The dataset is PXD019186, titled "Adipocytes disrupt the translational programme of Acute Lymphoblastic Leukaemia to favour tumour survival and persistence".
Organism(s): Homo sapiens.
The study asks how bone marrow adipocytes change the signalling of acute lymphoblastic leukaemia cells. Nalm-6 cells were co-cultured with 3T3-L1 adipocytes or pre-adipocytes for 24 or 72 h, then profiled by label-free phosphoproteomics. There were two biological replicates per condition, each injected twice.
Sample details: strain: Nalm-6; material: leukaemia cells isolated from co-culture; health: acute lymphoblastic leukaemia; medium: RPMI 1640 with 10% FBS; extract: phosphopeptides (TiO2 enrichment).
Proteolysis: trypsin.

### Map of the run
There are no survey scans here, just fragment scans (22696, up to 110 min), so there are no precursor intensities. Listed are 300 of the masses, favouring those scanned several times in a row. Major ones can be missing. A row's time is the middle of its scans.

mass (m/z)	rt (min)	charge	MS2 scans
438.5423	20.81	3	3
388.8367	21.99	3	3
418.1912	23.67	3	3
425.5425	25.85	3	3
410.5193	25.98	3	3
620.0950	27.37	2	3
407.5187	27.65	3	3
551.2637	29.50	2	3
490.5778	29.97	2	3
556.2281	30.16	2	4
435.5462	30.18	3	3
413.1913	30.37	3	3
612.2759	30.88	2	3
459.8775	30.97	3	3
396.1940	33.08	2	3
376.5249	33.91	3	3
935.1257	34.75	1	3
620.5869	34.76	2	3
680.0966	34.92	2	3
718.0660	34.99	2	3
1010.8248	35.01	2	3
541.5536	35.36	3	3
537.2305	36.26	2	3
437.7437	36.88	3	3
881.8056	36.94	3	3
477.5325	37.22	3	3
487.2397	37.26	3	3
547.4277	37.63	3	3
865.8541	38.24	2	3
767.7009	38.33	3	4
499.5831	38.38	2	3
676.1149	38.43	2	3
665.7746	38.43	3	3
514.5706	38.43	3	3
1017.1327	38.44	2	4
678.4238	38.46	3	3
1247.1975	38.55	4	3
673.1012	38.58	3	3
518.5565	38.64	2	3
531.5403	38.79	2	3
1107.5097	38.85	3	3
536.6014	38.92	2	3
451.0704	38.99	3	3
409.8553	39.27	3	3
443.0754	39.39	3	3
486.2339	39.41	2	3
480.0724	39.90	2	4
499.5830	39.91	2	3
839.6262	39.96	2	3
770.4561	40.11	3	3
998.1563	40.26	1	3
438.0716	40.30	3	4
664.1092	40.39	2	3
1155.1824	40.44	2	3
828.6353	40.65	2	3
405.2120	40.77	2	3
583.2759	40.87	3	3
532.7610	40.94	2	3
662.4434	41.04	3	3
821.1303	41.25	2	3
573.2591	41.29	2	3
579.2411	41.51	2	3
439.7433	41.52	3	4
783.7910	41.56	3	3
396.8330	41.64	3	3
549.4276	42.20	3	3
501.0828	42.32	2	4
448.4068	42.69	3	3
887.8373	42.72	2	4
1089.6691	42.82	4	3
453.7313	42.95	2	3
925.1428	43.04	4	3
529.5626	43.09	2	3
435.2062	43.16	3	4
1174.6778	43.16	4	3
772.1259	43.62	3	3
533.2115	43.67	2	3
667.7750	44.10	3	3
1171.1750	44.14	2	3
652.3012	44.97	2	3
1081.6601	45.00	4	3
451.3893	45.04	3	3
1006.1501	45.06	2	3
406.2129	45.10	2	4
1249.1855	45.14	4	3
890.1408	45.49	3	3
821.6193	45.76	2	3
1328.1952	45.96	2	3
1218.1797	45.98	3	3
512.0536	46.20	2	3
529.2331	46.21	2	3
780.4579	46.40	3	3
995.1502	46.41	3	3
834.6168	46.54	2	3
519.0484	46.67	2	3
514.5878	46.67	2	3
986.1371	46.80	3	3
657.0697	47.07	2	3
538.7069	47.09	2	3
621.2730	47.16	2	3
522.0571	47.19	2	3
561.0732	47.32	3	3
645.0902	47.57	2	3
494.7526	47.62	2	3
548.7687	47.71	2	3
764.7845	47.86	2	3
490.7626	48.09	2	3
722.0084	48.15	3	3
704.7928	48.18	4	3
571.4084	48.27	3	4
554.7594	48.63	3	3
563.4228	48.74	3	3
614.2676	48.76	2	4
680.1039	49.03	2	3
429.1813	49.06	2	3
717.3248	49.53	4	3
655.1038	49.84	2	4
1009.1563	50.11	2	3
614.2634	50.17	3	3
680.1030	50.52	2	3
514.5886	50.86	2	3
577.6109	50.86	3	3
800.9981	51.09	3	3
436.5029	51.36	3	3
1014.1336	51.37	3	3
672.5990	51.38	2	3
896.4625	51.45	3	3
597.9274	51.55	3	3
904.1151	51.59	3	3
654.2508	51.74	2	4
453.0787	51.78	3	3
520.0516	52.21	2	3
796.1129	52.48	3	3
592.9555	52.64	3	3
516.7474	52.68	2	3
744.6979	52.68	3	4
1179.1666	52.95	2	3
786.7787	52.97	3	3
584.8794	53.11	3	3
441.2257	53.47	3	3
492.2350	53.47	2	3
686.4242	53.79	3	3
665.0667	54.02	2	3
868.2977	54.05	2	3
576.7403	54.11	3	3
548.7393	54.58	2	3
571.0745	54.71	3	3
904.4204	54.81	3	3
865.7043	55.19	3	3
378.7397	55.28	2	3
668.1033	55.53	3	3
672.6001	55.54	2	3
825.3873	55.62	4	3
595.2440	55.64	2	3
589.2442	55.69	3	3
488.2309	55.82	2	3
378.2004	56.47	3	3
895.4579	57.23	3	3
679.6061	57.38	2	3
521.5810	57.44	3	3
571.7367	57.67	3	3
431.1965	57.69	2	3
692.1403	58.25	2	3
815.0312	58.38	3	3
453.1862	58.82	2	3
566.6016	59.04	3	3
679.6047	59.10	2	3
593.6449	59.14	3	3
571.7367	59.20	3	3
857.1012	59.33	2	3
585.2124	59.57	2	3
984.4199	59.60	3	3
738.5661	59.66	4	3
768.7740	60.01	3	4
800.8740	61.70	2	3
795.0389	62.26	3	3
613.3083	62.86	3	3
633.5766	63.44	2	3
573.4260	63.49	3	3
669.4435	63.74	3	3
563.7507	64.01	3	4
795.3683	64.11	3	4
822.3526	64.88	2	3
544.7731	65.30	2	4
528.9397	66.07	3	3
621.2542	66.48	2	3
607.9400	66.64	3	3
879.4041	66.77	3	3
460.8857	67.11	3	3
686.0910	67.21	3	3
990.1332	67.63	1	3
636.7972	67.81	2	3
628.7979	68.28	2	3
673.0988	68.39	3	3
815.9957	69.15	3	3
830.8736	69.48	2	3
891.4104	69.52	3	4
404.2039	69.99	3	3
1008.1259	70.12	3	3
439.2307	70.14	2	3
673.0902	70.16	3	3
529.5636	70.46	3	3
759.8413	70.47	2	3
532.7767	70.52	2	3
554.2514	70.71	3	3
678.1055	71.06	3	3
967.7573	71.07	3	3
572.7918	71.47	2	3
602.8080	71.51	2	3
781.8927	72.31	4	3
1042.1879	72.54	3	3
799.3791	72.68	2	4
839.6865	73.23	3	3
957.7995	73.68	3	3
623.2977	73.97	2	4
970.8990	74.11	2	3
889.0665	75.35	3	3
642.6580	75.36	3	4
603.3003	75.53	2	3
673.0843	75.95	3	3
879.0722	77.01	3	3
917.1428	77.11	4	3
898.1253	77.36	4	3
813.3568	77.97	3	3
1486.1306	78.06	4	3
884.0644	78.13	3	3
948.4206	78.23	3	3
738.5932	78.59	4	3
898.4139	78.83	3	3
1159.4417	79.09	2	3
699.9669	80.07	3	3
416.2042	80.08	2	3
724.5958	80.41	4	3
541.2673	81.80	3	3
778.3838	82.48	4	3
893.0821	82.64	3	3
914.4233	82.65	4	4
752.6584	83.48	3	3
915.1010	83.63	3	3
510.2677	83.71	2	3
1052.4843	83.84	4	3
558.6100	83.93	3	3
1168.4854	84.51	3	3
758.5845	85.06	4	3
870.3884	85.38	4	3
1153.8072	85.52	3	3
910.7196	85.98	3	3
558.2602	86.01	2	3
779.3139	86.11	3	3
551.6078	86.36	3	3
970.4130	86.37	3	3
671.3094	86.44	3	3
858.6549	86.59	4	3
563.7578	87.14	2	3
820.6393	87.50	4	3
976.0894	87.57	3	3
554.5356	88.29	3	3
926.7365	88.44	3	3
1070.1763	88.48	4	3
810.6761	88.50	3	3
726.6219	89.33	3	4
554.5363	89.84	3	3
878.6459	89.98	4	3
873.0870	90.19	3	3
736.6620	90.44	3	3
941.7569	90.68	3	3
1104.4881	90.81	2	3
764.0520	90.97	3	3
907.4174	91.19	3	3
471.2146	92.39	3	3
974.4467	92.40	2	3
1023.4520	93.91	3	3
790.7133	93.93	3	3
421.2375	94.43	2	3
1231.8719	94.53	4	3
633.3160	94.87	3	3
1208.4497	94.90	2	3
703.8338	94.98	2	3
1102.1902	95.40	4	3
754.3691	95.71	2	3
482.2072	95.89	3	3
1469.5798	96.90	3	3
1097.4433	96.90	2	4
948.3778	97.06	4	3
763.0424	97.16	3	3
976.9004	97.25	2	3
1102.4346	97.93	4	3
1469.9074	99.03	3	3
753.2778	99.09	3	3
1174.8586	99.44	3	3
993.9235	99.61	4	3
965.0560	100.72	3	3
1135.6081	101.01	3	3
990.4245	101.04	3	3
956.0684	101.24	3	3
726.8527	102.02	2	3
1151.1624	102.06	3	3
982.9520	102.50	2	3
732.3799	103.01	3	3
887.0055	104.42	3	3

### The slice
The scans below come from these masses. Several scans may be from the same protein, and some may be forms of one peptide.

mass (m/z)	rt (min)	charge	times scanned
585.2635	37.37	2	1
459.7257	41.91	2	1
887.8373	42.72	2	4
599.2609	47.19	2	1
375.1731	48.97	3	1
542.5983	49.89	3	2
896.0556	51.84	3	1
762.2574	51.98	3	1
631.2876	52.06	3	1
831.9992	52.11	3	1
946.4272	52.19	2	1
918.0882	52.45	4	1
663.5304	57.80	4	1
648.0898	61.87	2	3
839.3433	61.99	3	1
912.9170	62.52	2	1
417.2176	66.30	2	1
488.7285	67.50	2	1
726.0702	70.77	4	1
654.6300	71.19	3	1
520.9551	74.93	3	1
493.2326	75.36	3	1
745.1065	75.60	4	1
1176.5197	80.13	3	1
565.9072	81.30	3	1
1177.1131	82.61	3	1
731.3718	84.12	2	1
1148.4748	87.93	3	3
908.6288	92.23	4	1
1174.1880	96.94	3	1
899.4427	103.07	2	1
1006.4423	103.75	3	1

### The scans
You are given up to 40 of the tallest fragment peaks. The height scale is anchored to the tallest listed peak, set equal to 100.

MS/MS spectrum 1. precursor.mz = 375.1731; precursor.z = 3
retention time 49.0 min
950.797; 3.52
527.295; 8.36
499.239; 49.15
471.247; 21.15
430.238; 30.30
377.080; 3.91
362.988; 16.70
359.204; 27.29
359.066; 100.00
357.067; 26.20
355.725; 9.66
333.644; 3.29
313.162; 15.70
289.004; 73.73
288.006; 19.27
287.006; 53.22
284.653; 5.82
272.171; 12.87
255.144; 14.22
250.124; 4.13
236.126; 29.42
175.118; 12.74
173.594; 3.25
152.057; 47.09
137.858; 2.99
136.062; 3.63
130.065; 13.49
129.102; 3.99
Annotation:
y1: 175.118
b4-H3PO4 2+: 250.124
y2-NH3: 255.144
y2: 272.171
b3-H3PO4: 313.162
y3: 359.204
y4: 430.238
b4-H3PO4: 499.239
y5: 527.295
Candidates, best first:
- SRS[Phospho]WPASPR | 0.55
- S[Phospho]RSWPASPR | 0.40
Localization is not certain.
Source protein: Prostate tumor-overexpressed gene 1 protein (PTOV1, Q86YD1)

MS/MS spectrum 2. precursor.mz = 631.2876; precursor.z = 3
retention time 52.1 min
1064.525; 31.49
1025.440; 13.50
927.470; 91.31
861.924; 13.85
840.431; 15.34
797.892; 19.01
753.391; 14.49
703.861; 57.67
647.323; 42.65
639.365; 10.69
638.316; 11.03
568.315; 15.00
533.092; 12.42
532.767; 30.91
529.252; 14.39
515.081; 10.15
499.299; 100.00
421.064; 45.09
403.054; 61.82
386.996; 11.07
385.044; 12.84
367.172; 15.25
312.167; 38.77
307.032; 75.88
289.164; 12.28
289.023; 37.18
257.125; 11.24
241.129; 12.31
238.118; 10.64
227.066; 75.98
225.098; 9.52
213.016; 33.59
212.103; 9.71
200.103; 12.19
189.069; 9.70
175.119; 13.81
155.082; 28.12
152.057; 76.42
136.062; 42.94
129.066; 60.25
Annotation:
b2: 129.066
y1: 175.119
internal GM: 189.069
b3: 200.103
internal HS: 225.098
b4: 257.125
y2: 289.164
internal TQH: 367.172
y4: 499.299
y10-H3PO4 2+: 532.767
y5-H3PO4: 568.315
y6-H3PO4: 639.365
y12-H3PO4 2+: 647.323
y13-H3PO4 2+: 703.861
y7-H3PO4: 753.391
y15-H3PO4 2+: 797.892
y8-H3PO4: 840.431
y17-H3PO4 2+: 861.924
y9-H3PO4: 927.470
y9: 1025.440
y10-H3PO4: 1064.525
Candidates, best first:
- AGAGMITQHSSNAS[Phospho]PINR | 0.99
Source protein: SAFB-like transcription modulator (SLTM, Q9NWH9)

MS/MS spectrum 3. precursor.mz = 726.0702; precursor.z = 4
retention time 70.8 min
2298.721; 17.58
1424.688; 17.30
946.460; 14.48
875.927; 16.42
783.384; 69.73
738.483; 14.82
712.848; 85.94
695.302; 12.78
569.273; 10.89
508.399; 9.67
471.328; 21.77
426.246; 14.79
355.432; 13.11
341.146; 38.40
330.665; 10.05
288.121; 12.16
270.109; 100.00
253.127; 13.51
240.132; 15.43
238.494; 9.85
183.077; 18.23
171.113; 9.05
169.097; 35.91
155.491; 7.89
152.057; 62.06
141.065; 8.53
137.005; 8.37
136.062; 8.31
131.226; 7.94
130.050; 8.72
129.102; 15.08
Annotation:
b1: 130.050
internal AP: 169.097
b2-H2O: 183.077
b3-H2O: 270.109
b3: 288.121
b4-H2O: 341.146
y4: 426.246
y13 2+: 712.848
y7: 783.384
y16 2+: 875.927
y13: 1424.688
Candidates, best first:
- [Acetyl]-SASAPAAEGEGT[Phospho]PTQPASEKEPEMPGPR | 0.55
- another sequence or form | 0.45
Source protein: Protein DEK (DEK, P35659), if the peptide is right

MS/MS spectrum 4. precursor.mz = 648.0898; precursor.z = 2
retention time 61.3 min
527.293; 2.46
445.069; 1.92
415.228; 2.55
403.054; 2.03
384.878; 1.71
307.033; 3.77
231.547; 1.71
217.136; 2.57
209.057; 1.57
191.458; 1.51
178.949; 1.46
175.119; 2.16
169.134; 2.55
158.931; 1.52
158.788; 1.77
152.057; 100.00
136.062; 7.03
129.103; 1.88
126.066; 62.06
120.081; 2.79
Annotation: none
Candidates, best first: no confident match

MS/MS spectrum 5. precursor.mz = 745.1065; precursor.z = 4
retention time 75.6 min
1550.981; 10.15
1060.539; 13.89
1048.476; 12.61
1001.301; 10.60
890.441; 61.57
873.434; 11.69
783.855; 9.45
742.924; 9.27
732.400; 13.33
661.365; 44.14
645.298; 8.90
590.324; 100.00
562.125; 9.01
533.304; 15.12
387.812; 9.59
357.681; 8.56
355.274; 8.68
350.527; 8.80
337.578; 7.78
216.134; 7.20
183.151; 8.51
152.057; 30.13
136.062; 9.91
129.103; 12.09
Annotation:
b2: 216.134
y5: 533.304
y6: 590.324
y7: 661.365
y8: 732.400
y16-NH3 2+: 783.855
y18 2+: 890.441
y12: 1060.539
Candidates, best first:
- SKSYNT[Phospho]PLLNPVQEHEAEGAAAGGTSIR | 0.60
- SKS[Phospho]YNTPLLNPVQEHEAEGAAAGGTSIR | 0.20
- another sequence or form | 0.20
Localization is not certain.
Source protein: Proline-rich protein 5 (PRR5, P85299), if the peptide is right

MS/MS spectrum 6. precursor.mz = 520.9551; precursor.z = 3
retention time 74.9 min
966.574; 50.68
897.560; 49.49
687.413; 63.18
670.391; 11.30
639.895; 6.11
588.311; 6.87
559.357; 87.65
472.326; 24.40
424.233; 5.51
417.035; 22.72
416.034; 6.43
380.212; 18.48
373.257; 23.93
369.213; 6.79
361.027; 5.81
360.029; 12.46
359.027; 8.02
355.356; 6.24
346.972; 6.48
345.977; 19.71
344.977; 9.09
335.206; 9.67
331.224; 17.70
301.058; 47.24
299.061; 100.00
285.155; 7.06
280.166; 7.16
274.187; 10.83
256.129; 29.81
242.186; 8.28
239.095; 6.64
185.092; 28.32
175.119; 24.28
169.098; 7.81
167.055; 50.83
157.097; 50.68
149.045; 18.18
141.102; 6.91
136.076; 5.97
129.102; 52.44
Annotation:
internal PA-CO: 141.102
a2: 157.097
internal PA: 169.098
y1: 175.119
b2: 185.092
internal LK: 242.186
b3: 256.129
y2: 274.187
y6-H2O 2+: 335.206
b4: 369.213
y3: 373.257
y4: 472.326
y5: 559.357
y10-NH3 2+: 588.311
y12-H3PO4 2+: 639.895
y6-NH3: 670.391
y6: 687.413
y8: 897.560
y9-H3PO4: 966.574
Candidates, best first:
- SPALKS[Phospho]PLQSVVVR | 0.99
Source protein: Thyroid hormone receptor-associated protein 3 (THRAP3, Q9Y2W1)

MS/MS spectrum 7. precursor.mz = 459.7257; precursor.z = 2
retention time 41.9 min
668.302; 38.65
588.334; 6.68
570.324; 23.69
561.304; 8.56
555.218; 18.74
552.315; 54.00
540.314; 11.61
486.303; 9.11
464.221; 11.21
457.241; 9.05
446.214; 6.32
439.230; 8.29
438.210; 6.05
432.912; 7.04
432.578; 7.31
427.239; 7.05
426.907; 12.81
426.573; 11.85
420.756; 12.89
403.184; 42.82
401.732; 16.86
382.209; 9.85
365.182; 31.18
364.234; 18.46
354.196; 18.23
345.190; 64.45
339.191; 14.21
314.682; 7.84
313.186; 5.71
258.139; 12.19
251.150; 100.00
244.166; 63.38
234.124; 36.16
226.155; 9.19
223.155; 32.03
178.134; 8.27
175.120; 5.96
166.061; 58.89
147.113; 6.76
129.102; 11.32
Annotation:
y1-H2O: 129.102
y1: 147.113
a2: 223.155
y2-H2O: 226.155
y2: 244.166
b2: 251.150
y3-H3PO4: 313.186
y7-H3PO4 2+: 354.196
b3: 364.234
y7 2+: 403.184
y5-H3PO4: 457.241
y5: 555.218
y6-H3PO4: 570.324
y6: 668.302
Candidates, best first:
- IHLGSS[Phospho]PK | 0.90
- IHLGS[Phospho]SPK | 0.05
Localization is not certain.
Source protein: Kinetochore-associated protein DSN1 homolog (DSN1, Q9H410)

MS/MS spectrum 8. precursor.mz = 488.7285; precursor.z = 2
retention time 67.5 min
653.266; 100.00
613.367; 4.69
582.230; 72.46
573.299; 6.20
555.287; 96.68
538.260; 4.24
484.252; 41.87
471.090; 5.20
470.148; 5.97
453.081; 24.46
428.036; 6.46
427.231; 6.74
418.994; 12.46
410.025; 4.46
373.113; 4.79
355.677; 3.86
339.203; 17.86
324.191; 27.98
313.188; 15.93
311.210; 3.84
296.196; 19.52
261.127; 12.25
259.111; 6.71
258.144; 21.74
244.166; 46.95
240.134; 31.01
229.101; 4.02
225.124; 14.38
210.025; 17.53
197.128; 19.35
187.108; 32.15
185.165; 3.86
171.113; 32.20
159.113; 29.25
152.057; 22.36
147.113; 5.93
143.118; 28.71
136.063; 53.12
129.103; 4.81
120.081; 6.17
Annotation:
y1-H2O: 129.103
internal VA-CO: 143.118
y1: 147.113
internal VA: 171.113
a2: 197.128
b2: 225.124
y2: 244.166
a3: 296.196
y3-H3PO4: 313.188
b3: 324.191
y4-H3PO4: 427.231
y5-H3PO4: 484.252
y6-H3PO4: 555.287
y5: 582.230
y6: 653.266
Candidates, best first:
- [Gln->pyro-Glu]-QLVAGNS[Phospho]PK | 0.99
Source protein: Ribosomal RNA processing protein 36 homolog (RRP36, Q96EU6)

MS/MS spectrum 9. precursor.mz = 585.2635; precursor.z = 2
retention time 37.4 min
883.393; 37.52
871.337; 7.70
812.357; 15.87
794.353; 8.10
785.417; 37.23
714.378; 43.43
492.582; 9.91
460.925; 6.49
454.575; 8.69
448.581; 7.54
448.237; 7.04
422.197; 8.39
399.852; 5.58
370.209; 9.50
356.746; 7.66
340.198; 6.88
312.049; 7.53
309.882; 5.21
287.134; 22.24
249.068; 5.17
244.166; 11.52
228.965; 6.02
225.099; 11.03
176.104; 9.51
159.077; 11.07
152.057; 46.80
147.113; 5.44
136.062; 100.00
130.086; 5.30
Annotation:
y1-NH3: 130.086
y1: 147.113
b2: 159.077
y2: 244.166
b3: 287.134
y4-H3PO4: 370.209
y8-H3PO4: 714.378
y9-H3PO4: 785.417
y8: 812.357
y9: 883.393
Candidates, best first:
- TGQAGSLSGS[Phospho]PK | 0.65
- TGQAGSLS[Phospho]GSPK | 0.15
- TGQAGS[Phospho]LSGSPK | 0.10
Localization is not certain.
Source protein: MYND-type zinc finger-containing chromatin reader ZMYND8 (ZMYND8, Q9ULU4)

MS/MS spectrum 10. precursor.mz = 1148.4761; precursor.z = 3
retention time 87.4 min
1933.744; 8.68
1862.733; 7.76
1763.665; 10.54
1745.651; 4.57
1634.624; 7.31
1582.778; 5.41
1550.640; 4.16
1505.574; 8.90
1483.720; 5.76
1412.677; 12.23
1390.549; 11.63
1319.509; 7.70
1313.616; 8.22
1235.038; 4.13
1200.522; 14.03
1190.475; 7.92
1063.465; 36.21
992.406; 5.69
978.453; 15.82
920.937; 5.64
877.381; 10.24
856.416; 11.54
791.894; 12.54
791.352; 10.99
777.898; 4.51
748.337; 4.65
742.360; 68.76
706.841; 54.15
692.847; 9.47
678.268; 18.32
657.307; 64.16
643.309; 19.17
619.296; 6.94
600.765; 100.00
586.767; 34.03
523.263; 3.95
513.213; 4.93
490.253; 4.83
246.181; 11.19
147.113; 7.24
Annotation: none
Candidates, best first: unknown

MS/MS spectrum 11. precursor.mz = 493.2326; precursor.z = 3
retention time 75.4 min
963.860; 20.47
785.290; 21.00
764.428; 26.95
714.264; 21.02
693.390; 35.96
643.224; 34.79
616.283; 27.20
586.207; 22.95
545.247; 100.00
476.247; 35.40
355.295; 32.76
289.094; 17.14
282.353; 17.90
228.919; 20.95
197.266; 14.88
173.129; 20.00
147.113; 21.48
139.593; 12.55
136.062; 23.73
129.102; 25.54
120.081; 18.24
Annotation:
imm. F: 120.081
y1-H2O: 129.102
y1: 147.113
y4-NH3: 476.247
b5-H3PO4: 545.247
b4: 586.207
b6-H3PO4: 616.283
b5: 643.224
y6: 693.390
b6: 714.264
y7: 764.428
b7: 785.290
Candidates, best first:
- RFS[Phospho]DGAASIQAFK | 0.90
Source protein: Serine/threonine-protein kinase SIK3 (SIK3, Q9Y2K2)

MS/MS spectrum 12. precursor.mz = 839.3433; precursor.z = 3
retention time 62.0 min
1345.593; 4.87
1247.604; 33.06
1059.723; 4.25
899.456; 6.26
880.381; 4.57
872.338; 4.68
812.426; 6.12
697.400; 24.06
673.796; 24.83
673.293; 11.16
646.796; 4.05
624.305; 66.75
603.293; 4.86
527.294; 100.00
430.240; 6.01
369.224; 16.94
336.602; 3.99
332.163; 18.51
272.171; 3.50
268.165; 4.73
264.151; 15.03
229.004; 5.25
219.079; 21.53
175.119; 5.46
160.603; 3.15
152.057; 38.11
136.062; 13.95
Annotation:
y1: 175.119
y5 2+: 264.151
internal GIP: 268.165
y2: 272.171
y4: 430.240
y5: 527.294
b5: 603.293
y7: 697.400
y8: 812.426
y9: 899.456
Candidates, best first:
- KSNC[Carbamidomethyl]LGTDEDS[Phospho]QDSSDGIPSAPR | 0.35
- KSNC[Carbamidomethyl]LGTDEDSQDS[Phospho]SDGIPSAPR | 0.35
- KSNC[Carbamidomethyl]LGT[Phospho]DEDSQDSSDGIPSAPR | 0.15
- another sequence or form | 0.15
Localization is not certain.
Source protein: Histone acetyltransferase KAT5 (KAT5, Q92993)

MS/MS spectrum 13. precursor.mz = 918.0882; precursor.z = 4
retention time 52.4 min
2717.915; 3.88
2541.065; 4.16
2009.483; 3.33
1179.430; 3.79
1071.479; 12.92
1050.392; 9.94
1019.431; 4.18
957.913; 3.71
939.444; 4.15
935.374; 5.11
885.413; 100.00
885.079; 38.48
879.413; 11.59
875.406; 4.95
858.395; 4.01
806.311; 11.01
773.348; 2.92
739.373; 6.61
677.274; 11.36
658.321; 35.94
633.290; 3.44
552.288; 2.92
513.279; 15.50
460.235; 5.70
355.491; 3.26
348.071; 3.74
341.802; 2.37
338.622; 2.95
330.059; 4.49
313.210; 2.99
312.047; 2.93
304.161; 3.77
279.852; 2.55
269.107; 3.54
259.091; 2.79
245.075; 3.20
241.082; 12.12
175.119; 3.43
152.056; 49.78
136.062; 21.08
Annotation:
y1: 175.119
b2: 269.107
y2: 304.161
b8 2+: 460.235
b5: 633.290
y5: 677.274
b7-H2O: 773.348
y6: 806.311
y7: 935.374
y8: 1050.392
y9: 1179.430
b23-NH3: 2717.915
Candidates, best first:
- MHNLHGTKPPPS[Phospho]EGS[Phospho]DEEEEEEDEEDEEER | 0.55
- MHNLHGT[Phospho]KPPPSEGS[Phospho]DEEEEEEDEEDEEER | 0.15
- MHNLHGT[Phospho]KPPPS[Phospho]EGSDEEEEEEDEEDEEER | 0.15
Localization is not certain.
Source protein: Glutamate-rich WD repeat-containing protein 1 (GRWD1, Q9BQ67)

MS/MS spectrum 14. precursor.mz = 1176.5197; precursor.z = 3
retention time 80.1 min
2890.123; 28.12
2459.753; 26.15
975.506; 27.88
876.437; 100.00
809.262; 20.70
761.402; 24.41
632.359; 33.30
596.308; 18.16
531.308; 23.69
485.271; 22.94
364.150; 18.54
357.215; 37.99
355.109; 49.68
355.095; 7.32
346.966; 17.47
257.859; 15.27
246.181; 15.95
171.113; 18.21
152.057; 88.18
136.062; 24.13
Annotation:
b2: 171.113
y2: 246.181
y3-H2O: 357.215
b5: 485.271
y5: 531.308
b6-NH3: 596.308
y6: 632.359
y7: 761.402
y8: 876.437
y9: 975.506
Candidates, best first:
- AVSNIQENTQT[Phospho]PTVQEESEEEEVDETGVEVK | 0.50
- AVSNIQENTQTPTVQEES[Phospho]EEEEVDETGVEVK | 0.20
- AVSNIQENTQTPT[Phospho]VQEESEEEEVDETGVEVK | 0.10
- AVSNIQENT[Phospho]QTPTVQEESEEEEVDETGVEVK | 0.10
Localization is not certain.
Source protein: Nascent polypeptide-associated complex subunit alpha, muscle-specific form (NACA, E9PAV3)

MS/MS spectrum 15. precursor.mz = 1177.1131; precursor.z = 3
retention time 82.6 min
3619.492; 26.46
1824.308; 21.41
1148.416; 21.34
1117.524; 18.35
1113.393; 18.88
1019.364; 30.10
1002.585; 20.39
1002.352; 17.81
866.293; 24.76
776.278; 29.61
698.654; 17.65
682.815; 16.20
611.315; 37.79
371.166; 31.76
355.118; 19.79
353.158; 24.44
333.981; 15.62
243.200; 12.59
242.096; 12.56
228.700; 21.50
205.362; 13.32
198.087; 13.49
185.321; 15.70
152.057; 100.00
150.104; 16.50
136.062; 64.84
Annotation:
b3-H3PO4: 198.087
y3-H2O: 353.158
y3: 371.166
b8-H3PO4: 611.315
y6: 776.278
y8-NH3: 1002.352
y8: 1019.364
y9: 1148.416
Candidates, best first:
- GAS[Phospho]AATGIPLESDEDSNDNDNDIENENC[Carbamidomethyl]MHTN | 0.30
- GASAAT[Phospho]GIPLESDEDSNDNDNDIENENC[Carbamidomethyl]MHTN | 0.15
- GASAATGIPLES[Phospho]DEDSNDNDNDIENENC[Carbamidomethyl]MHTN | 0.05
- GASAATGIPLESDEDS[Phospho]NDNDNDIENENC[Carbamidomethyl]MHTN | 0.05
- another sequence or form | 0.45
Localization is not certain.
Source protein: Ubiquitin carboxyl-terminal hydrolase 15 (USP15, Q9Y4E8), if the peptide is right

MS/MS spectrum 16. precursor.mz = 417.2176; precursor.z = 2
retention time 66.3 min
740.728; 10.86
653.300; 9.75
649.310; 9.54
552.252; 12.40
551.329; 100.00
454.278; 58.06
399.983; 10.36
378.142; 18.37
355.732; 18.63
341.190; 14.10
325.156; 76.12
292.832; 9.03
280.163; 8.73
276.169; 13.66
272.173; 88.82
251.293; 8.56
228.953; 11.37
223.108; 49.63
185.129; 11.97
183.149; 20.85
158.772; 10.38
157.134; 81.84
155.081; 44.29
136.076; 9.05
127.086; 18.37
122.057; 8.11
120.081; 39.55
Annotation:
a2: 157.134
b2: 185.129
y2: 272.173
y5-H3PO4 2+: 276.169
y5 2+: 325.156
y3-H3PO4: 341.190
internal PLS[Phospho]: 378.142
y4-H3PO4: 454.278
y5-H3PO4: 551.329
y4: 552.252
y5: 649.310
Candidates, best first:
- ALPLS[Phospho]PR | 0.85
- another sequence or form | 0.15
Source protein: Cell division control protein 6 homolog (CDC6, Q99741)

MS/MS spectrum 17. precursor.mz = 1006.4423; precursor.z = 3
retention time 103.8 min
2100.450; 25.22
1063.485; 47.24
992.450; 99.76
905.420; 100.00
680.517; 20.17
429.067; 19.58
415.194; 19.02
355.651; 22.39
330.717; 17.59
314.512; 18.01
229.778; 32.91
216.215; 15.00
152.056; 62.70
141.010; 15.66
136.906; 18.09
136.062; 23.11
Annotation:
y8: 905.420
y9: 992.450
y10: 1063.485
Candidates, best first:
- SVITYS[Phospho]PTTGTC[Carbamidomethyl]QMSLFASPTSSEEQK | 0.20
- SVITYSPTTGTC[Carbamidomethyl]QMS[Phospho]LFASPTSSEEQK | 0.10
- S[Phospho]VITYSPTTGTC[Carbamidomethyl]QMSLFASPTSSEEQK | 0.10
- SVITY[Phospho]SPTTGTC[Carbamidomethyl]QMSLFASPTSSEEQK | 0.05
- another sequence or form | 0.55
Localization is not certain.
Source protein: Centromere protein R (ITGB3BP, Q13352), if the peptide is right

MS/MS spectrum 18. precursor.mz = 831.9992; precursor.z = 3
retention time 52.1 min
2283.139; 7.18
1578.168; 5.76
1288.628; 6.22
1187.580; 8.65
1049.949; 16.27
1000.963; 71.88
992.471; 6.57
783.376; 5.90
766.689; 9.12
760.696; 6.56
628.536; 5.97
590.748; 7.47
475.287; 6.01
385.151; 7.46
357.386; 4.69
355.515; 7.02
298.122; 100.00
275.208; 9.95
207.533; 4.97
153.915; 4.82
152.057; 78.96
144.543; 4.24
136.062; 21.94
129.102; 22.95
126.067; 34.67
Annotation:
y1-H2O: 129.102
y2: 275.208
b3-H3PO4: 298.122
b4-H3PO4: 385.151
y4: 475.287
y19-H3PO4 2+: 1000.963
y19 2+: 1049.949
Candidates, best first:
- S[Phospho]PMSTNSSVHTGS[Phospho]DVEQDAEKK | 0.20
- S[Phospho]PMSTNSS[Phospho]VHTGSDVEQDAEKK | 0.10
- S[Phospho]PMSTNS[Phospho]SVHTGSDVEQDAEKK | 0.10
- S[Phospho]PMSTNSSVHT[Phospho]GSDVEQDAEKK | 0.10
- another sequence or form | 0.50
Localization is not certain.
Source protein: MYND-type zinc finger-containing chromatin reader ZMYND8 (ZMYND8, Q9ULU4), if the peptide is right

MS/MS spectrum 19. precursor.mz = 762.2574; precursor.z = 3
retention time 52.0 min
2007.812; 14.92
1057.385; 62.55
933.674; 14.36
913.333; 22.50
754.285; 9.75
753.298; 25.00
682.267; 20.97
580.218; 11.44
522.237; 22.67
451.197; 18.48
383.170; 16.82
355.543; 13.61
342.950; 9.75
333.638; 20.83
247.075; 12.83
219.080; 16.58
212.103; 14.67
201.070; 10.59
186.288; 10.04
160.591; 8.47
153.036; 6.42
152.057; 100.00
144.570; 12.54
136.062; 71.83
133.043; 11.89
Annotation:
imm. C(cam): 133.043
a2: 219.080
b2: 247.075
y4: 451.197
y5: 522.237
y6: 682.267
y7: 753.298
y8: 913.333
y10: 1057.385
Candidates, best first:
- MDPNC[Carbamidomethyl]SC[Carbamidomethyl]S[Phospho]PVGSC[Carbamidomethyl]AC[Carbamidomethyl]AGSC[Carbamidomethyl]K | 0.75
- MDPNC[Carbamidomethyl]S[Phospho]C[Carbamidomethyl]SPVGSC[Carbamidomethyl]AC[Carbamidomethyl]AGSC[Carbamidomethyl]K | 0.15
Localization is not certain.
Source protein: Metallothionein-1X (MT1X, P80297)

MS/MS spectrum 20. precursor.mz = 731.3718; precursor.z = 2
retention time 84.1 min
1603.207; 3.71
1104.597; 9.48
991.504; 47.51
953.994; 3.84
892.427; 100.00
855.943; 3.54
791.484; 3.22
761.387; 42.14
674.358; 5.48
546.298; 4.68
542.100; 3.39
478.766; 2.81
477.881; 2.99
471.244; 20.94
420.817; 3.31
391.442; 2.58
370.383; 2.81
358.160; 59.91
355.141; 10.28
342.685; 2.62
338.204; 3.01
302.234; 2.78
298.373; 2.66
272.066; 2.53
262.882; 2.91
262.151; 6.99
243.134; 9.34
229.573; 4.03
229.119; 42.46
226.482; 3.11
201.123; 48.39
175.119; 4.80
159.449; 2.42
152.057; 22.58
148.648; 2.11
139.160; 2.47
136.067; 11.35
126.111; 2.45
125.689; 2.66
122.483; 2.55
Annotation:
y1: 175.119
a2: 201.123
b2: 229.119
internal IE: 243.134
y2: 262.151
b3: 358.160
b4: 471.244
y5: 546.298
y6: 674.358
y7: 761.387
y8: 892.427
y9: 991.504
y10: 1104.597
Candidates, best first:
- DIELVMSQANVSR | 0.99
Source protein: Nascent polypeptide-associated complex subunit alpha, muscle-specific form (NACA, E9PAV3)

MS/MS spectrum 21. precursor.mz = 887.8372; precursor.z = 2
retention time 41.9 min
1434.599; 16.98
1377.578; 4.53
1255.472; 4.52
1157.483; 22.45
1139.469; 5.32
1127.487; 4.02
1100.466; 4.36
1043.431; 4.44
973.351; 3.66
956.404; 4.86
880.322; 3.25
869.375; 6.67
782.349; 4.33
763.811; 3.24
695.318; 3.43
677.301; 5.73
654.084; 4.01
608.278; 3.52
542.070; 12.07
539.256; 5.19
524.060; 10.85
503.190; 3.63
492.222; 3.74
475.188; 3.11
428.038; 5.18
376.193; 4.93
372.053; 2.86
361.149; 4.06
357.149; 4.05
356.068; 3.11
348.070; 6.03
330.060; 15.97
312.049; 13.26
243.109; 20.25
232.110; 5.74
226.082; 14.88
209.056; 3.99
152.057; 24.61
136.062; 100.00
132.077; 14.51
Annotation:
b2-NH3: 226.082
b2: 243.109
b4: 357.149
y4: 376.193
b5-NH3: 503.190
y5: 539.256
y6-H3PO4: 608.278
y7-H3PO4: 695.318
y8-H3PO4: 782.349
y9-H3PO4: 869.375
y8: 880.322
y10-H3PO4: 956.404
y11-H3PO4: 1043.431
y12-H3PO4: 1100.466
y13-H3PO4: 1157.483
y13: 1255.472
y15-H3PO4: 1377.578
y16-H3PO4: 1434.599
Candidates, best first:
- NQGGYGGSSSSSS[Phospho]YGSGR | 0.75
- NQGGYGGSSSSS[Phospho]SYGSGR | 0.15
- NQGGYGGSSSS[Phospho]SSYGSGR | 0.10
Localization is not certain.
Source protein: Heterogeneous nuclear ribonucleoprotein A1 (HNRNPA1, P09651) (or a close relative)

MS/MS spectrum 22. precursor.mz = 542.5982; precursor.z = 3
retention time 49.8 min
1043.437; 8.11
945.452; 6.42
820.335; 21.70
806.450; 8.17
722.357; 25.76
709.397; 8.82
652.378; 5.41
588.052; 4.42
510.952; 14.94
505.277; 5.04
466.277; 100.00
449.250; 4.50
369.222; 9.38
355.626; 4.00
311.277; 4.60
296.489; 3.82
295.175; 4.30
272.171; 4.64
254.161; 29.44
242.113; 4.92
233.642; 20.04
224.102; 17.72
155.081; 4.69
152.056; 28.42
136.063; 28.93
Annotation:
internal PG: 155.081
internal PGS-H2O: 224.102
y4 2+: 233.642
internal PGS: 242.113
b2: 254.161
y2: 272.171
y3: 369.222
y4-NH3: 449.250
y4: 466.277
y6: 652.378
y7: 709.397
b7-H3PO4: 722.357
y8: 806.450
b7: 820.335
b10-H2O: 1043.437
Candidates, best first:
- RPS[Phospho]VNGEPGSVPPPR | 0.99
Source protein: EH domain-binding protein 1-like protein 1 (EHBP1L1, Q8N3D4)

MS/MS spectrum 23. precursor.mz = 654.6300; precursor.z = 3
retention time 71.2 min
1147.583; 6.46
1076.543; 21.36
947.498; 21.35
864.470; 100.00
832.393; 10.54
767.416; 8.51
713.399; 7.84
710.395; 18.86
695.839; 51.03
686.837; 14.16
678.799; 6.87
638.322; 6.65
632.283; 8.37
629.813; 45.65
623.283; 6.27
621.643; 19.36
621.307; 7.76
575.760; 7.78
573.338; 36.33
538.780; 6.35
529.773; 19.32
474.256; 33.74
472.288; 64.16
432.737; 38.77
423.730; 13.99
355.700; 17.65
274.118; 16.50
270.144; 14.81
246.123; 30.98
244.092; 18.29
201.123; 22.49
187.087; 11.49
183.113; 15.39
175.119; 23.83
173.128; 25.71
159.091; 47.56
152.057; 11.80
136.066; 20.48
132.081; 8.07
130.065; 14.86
Annotation:
imm. W: 159.091
a2: 173.128
y1: 175.119
b2-H2O: 183.113
b2: 201.123
internal DQ: 244.092
internal SW-CO: 246.123
b3-H2O: 270.144
internal SW: 274.118
y6 2+: 355.700
y8-H2O 2+: 423.730
y8 2+: 432.737
y4: 472.288
y9-H3PO4 2+: 474.256
y10-H3PO4 2+: 538.780
y5: 573.338
y11 2+: 623.283
y12-H3PO4 2+: 638.322
y12-NH3 2+: 678.799
y13-H3PO4 2+: 695.839
y6: 710.395
y7: 767.416
y15-H3PO4 2+: 832.393
y8: 864.470
y9-H3PO4: 947.498
y10-H3PO4: 1076.543
y11-H3PO4: 1147.583
Candidates, best first:
- LSSWDQAET[Phospho]PGHTPSLR | 0.99
Source protein: Splicing factor 3B subunit 1 (SF3B1, O75533)

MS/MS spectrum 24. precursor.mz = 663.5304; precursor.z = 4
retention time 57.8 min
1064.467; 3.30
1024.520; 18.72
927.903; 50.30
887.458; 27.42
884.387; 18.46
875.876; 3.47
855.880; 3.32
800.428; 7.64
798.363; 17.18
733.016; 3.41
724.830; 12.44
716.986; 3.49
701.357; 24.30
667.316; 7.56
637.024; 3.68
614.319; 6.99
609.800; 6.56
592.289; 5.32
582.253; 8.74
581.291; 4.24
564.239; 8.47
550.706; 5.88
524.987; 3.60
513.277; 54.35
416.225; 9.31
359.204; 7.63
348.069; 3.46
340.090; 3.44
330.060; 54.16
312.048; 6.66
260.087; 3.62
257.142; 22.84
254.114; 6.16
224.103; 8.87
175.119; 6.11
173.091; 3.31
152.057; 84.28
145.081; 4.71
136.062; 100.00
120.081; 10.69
Annotation:
imm. F: 120.081
b2: 173.091
y1: 175.119
y5 2+: 257.142
internal SGD: 260.087
b3: 340.090
y3: 359.204
y4: 416.225
y5: 513.277
y11 2+: 581.291
y12 2+: 609.800
y6: 614.319
y13 2+: 667.316
y7: 701.357
y14 2+: 724.830
y15 2+: 798.363
y8: 800.428
y16 2+: 855.880
y17-NH3 2+: 875.876
y17 2+: 884.387
y9: 887.458
y18 2+: 927.903
y10: 1024.520
y21 2+: 1064.467
Candidates, best first:
- ATS[Phospho]PSSSVSGDFDDGHHSVSTPGPSR | 0.95
Source protein: Protein polybromo-1 (PBRM1, Q86U86)

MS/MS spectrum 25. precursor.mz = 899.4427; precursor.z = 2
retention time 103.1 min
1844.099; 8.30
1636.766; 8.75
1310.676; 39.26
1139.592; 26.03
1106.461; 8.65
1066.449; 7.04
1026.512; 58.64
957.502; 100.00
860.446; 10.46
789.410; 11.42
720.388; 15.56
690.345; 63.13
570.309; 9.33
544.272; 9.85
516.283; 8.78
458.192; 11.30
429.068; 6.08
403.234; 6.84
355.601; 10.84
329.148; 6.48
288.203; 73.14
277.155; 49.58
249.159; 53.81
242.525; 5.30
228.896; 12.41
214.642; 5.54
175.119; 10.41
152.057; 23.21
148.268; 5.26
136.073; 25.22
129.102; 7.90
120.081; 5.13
Annotation:
imm. Y: 136.073
y1: 175.119
a2: 249.159
b2: 277.155
y2: 288.203
y3: 403.234
b5-NH3: 544.272
y11-H3PO4 2+: 570.309
y6: 690.345
y7: 789.410
y8: 860.446
y9: 957.502
y13-H3PO4: 1310.676
Candidates, best first:
- LYIGNLS[Phospho]PAVTADDLR | 0.99
Source protein: Insulin-like growth factor 2 mRNA-binding protein 2 (IGF2BP2, Q9Y6M1)

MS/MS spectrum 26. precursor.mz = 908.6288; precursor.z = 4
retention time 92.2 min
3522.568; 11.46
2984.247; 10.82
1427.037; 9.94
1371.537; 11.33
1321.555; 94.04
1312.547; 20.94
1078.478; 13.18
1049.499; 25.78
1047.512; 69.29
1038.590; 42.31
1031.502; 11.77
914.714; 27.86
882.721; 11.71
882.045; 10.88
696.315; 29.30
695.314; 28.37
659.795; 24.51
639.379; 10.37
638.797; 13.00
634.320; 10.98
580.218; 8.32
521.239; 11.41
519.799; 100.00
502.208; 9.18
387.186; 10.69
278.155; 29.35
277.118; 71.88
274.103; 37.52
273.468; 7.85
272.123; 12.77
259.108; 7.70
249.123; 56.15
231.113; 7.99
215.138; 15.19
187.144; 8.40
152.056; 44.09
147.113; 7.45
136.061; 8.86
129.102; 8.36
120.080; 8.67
Annotation:
imm. F: 120.080
y1-H2O: 129.102
y1: 147.113
a2: 249.123
b2-H2O: 259.108
internal GDV: 272.123
internal TGD: 274.103
b2: 277.118
y2: 278.155
internal EEK: 387.186
y5: 521.239
y6: 634.320
b24-NH3 2+: 1427.037
Candidates, best first:
- EFITGDVEPTDAES[Phospho]EWHSENEEEEKLAGDMK | 0.15
- EFITGDVEPTDAESEWHS[Phospho]ENEEEEKLAGDMK | 0.15
- EFIT[Phospho]GDVEPTDAESEWHSENEEEEKLAGDMK | 0.15
- EFITGDVEPT[Phospho]DAESEWHSENEEEEKLAGDMK | 0.10
- another sequence or form | 0.45
Localization is not certain.
Source protein: Nucleosome assembly protein 1-like 4 (NAP1L4, Q99733), if the peptide is right

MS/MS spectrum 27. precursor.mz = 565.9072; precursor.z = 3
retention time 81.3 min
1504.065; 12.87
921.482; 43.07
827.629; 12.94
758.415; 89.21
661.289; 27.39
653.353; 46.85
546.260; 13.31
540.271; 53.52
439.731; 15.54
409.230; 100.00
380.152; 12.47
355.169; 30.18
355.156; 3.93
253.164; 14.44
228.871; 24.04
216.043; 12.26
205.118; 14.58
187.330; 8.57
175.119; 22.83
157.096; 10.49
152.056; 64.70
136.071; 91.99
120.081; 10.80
Annotation:
y1: 175.119
y3 2+: 205.118
y3: 409.230
y7-NH3 2+: 439.731
y4: 540.271
y5: 653.353
Candidates, best first:
- S[Phospho]PEDEYELLMPHR | 0.75
- SPEDEY[Phospho]ELLMPHR | 0.10
Localization is not certain.
Source protein: Germinal center-associated signaling and motility protein (GCSAM, Q8N6F7)
Further peaks fit a co-eluting peptide: LRPIYDYLDNGNNK/3 at m/z 565.62, with y5 546.260, y6 661.289, b6 758.415, b7 921.482

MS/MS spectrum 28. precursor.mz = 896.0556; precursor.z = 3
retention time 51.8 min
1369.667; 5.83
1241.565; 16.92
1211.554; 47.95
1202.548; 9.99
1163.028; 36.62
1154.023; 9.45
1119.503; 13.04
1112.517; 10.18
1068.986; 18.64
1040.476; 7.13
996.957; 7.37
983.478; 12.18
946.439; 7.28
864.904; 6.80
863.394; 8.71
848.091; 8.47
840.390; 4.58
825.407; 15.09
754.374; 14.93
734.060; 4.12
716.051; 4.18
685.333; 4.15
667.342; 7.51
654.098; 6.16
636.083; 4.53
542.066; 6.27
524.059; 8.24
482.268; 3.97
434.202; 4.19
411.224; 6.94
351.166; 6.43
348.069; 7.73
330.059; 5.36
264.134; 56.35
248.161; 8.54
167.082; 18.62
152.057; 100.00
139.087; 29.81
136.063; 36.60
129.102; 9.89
Annotation:
y1-H2O: 129.102
b2-H3PO4: 167.082
y2: 248.161
b3-H3PO4: 264.134
b4-H3PO4: 351.166
y3: 411.224
y7: 667.342
y14 2+: 685.333
y8: 754.374
y9: 825.407
y26 3+: 840.390
precursor-H3PO4 3+: 863.394
y18 2+: 864.904
y19 2+: 946.439
y11: 983.478
y20 2+: 996.957
y21 2+: 1040.476
y22 2+: 1068.986
y12: 1112.517
y23 2+: 1119.503
y24-H2O 2+: 1154.023
y24 2+: 1163.028
y25-H2O 2+: 1202.548
y25 2+: 1211.554
y13: 1241.565
y14: 1369.667
Candidates, best first:
- S[Phospho]PPSTGSTYGSSQKEESAASGGAAYTK | 0.98
Source protein: Thyroid hormone receptor-associated protein 3 (THRAP3, Q9Y2W1)

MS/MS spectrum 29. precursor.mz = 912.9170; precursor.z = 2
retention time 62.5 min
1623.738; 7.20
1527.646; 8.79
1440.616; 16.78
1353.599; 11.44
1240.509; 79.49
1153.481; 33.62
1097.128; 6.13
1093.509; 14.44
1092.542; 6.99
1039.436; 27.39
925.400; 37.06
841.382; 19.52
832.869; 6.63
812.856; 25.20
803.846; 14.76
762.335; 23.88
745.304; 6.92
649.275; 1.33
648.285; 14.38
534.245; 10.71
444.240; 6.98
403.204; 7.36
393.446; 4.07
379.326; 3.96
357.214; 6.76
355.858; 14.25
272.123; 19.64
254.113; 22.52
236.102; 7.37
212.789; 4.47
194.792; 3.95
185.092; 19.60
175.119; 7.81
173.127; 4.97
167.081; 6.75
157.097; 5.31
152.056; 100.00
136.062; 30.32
Annotation:
internal SP-CO: 157.097
internal SP-H2O: 167.081
a2: 173.127
y1: 175.119
internal SP: 185.092
internal SPS-H2O: 254.113
internal SPS: 272.123
y3: 403.204
y4: 534.245
y5: 648.285
y6-NH3: 745.304
y6: 762.335
y14-H2O 2+: 803.846
y14 2+: 812.856
y7: 925.400
y8: 1039.436
y9: 1153.481
y10: 1240.509
y11: 1353.599
y12: 1440.616
y13: 1527.646
Candidates, best first:
- ISPSSLSNNYNNMNNR | 0.99
Source protein: Ubiquitin carboxyl-terminal hydrolase 15 (USP15, Q9Y4E8)

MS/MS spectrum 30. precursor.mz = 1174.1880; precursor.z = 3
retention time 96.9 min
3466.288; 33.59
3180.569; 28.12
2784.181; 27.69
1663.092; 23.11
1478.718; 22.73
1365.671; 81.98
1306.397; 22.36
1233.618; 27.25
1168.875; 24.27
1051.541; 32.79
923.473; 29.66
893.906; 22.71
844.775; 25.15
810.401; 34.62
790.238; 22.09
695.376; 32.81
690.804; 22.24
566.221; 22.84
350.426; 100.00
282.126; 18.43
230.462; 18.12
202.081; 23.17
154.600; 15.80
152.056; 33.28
Annotation:
b2: 202.081
y6: 695.376
y7: 810.401
y8: 923.473
y9: 1051.541
y12: 1365.671
Candidates, best first:
- SNSTGQINFS[Phospho]PGDNQAQSEIGEQQLDFNSTVK | 0.35
- SNS[Phospho]TGQINFSPGDNQAQSEIGEQQLDFNSTVK | 0.10
- SNSTGQINFSPGDNQAQS[Phospho]EIGEQQLDFNSTVK | 0.05
- SNST[Phospho]GQINFSPGDNQAQSEIGEQQLDFNSTVK | 0.05
- another sequence or form | 0.45
Localization is not certain.
Source protein: DNA-binding protein RFX7 (RFX7, Q2KHR2), if the peptide is right

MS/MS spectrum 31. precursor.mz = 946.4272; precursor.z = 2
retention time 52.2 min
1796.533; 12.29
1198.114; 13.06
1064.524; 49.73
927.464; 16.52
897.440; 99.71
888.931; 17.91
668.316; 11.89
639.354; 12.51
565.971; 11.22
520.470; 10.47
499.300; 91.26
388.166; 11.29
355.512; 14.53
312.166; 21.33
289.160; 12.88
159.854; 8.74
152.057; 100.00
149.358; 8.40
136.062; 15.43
Annotation:
y2: 289.160
b5: 388.166
y4: 499.300
y6-H3PO4: 639.354
precursor-H3PO4 2+: 897.440
y9-H3PO4: 927.464
y10-H3PO4: 1064.524
Candidates, best first:
- AGAGMITQHSSNAS[Phospho]PINR | 0.85
- another sequence or form | 0.15
Source protein: SAFB-like transcription modulator (SLTM, Q9NWH9)

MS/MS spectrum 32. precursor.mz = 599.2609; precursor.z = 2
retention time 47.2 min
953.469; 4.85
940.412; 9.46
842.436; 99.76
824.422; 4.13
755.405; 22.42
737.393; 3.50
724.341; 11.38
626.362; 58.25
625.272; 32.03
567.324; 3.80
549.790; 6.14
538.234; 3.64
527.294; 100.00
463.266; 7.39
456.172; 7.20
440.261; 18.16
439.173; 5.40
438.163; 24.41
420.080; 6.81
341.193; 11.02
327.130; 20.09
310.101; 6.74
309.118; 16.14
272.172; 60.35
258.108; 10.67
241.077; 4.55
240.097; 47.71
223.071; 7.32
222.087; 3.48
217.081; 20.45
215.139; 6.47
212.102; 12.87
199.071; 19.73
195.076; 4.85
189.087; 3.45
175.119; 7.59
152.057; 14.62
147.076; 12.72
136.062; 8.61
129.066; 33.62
Annotation:
y1: 175.119
internal SE-CO: 189.087
internal SE-H2O: 199.071
internal SE: 217.081
b2-H2O: 240.097
b2: 258.108
y2: 272.172
b3-H2O: 327.130
y3-H3PO4: 341.193
y3: 439.173
y4-H3PO4: 440.261
b4-H2O: 456.172
y5-H3PO4: 527.294
y4: 538.234
y5: 625.272
y6-H3PO4: 626.362
y6: 724.341
y7-H3PO4: 755.405
y8-H3PO4: 842.436
y8: 940.412
Candidates, best first:
- EQSEVSVS[Phospho]PR | 0.99
Source protein: Arginine/serine-rich coiled-coil protein 2 (RSRC2, Q7L4I2)

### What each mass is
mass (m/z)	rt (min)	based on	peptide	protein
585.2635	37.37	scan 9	TGQAGSLSGS[Phospho]PK (site uncertain)	ZMYND8
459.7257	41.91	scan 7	IHLGSS[Phospho]PK (site uncertain)	DSN1
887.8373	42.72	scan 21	NQGGYGGSSSSSS[Phospho]YGSGR (site uncertain)	HNRNPA1 (or a close relative)
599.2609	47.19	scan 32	EQSEVSVS[Phospho]PR	RSRC2
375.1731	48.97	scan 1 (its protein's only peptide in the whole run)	SRS[Phospho]WPASPR (site uncertain)	PTOV1 (rests on one peptide)
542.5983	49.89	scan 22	RPS[Phospho]VNGEPGSVPPPR	EHBP1L1
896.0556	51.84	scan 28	S[Phospho]PPSTGSTYGSSQKEESAASGGAAYTK	THRAP3
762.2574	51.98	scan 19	MDPNC[Carbamidomethyl]SC[Carbamidomethyl]S[Phospho]PVGSC[Carbamidomethyl]AC[Carbamidomethyl]AGSC[Carbamidomethyl]K (site uncertain)	MT1X
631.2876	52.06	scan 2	AGAGMITQHSSNAS[Phospho]PINR	SLTM
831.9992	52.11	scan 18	S[Phospho]PMSTNSSVHTGS[Phospho]DVEQDAEKK (only a guess)	ZMYND8, if the peptide is right
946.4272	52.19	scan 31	AGAGMITQHSSNAS[Phospho]PINR	SLTM
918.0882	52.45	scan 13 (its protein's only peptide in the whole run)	MHNLHGTKPPPS[Phospho]EGS[Phospho]DEEEEEEDEEDEEER (site uncertain)	GRWD1 (rests on one peptide)
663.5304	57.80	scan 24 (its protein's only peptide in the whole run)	ATS[Phospho]PSSSVSGDFDDGHHSVSTPGPSR	PBRM1 (rests on one peptide)
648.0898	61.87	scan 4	unknown	-
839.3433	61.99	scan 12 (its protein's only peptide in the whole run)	KSNC[Carbamidomethyl]LGTDEDS[Phospho]QDSSDGIPSAPR (site uncertain)	KAT5 (rests on one peptide)
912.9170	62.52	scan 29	ISPSSLSNNYNNMNNR	USP15
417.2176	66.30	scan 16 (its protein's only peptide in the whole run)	ALPLS[Phospho]PR	CDC6 (rests on one peptide)
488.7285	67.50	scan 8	[Gln->pyro-Glu]-QLVAGNS[Phospho]PK	RRP36
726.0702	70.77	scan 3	[Acetyl]-SASAPAAEGEGT[Phospho]PTQPASEKEPEMPGPR (uncertain)	DEK, if the peptide is right
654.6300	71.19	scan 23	LSSWDQAET[Phospho]PGHTPSLR	SF3B1
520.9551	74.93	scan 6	SPALKS[Phospho]PLQSVVVR	THRAP3
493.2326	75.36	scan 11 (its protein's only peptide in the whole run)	RFS[Phospho]DGAASIQAFK	SIK3 (rests on one peptide)
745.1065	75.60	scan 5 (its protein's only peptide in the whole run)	SKSYNT[Phospho]PLLNPVQEHEAEGAAAGGTSIR (uncertain)	PRR5, if the peptide is right (rests on one peptide)
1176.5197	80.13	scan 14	AVSNIQENTQT[Phospho]PTVQEESEEEEVDETGVEVK (site uncertain)	NACA
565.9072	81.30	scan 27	S[Phospho]PEDEYELLMPHR (site uncertain)	GCSAM
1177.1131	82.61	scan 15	GAS[Phospho]AATGIPLESDEDSNDNDNDIENENC[Carbamidomethyl]MHTN (only a guess)	USP15, if the peptide is right
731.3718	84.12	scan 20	DIELVMSQANVSR	NACA
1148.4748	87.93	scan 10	unknown	-
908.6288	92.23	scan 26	EFITGDVEPTDAES[Phospho]EWHSENEEEEKLAGDMK (only a guess)	NAP1L4, if the peptide is right
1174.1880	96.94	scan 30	SNSTGQINFS[Phospho]PGDNQAQSEIGEQQLDFNSTVK (only a guess)	RFX7, if the peptide is right
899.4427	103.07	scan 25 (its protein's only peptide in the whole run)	LYIGNLS[Phospho]PAVTADDLR	IGF2BP2 (rests on one peptide)
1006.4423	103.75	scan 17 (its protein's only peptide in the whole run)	SVITYS[Phospho]PTTGTC[Carbamidomethyl]QMSLFASPTSSEEQK (only a guess)	ITGB3BP, if the peptide is right (rests on one peptide)

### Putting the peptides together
- Scans 6 and 28: 2 peptides of Thyroid hormone receptor-associated protein 3 (THRAP3, Q9Y2W1). These scans cover residues 248-261 and 320-346 of its 955 residues.
- Scans 14 and 20: 2 peptides of Nascent polypeptide-associated complex subunit alpha, muscle-specific form (NACA, E9PAV3). These scans cover residues 2012-2055 of its 2078 residues.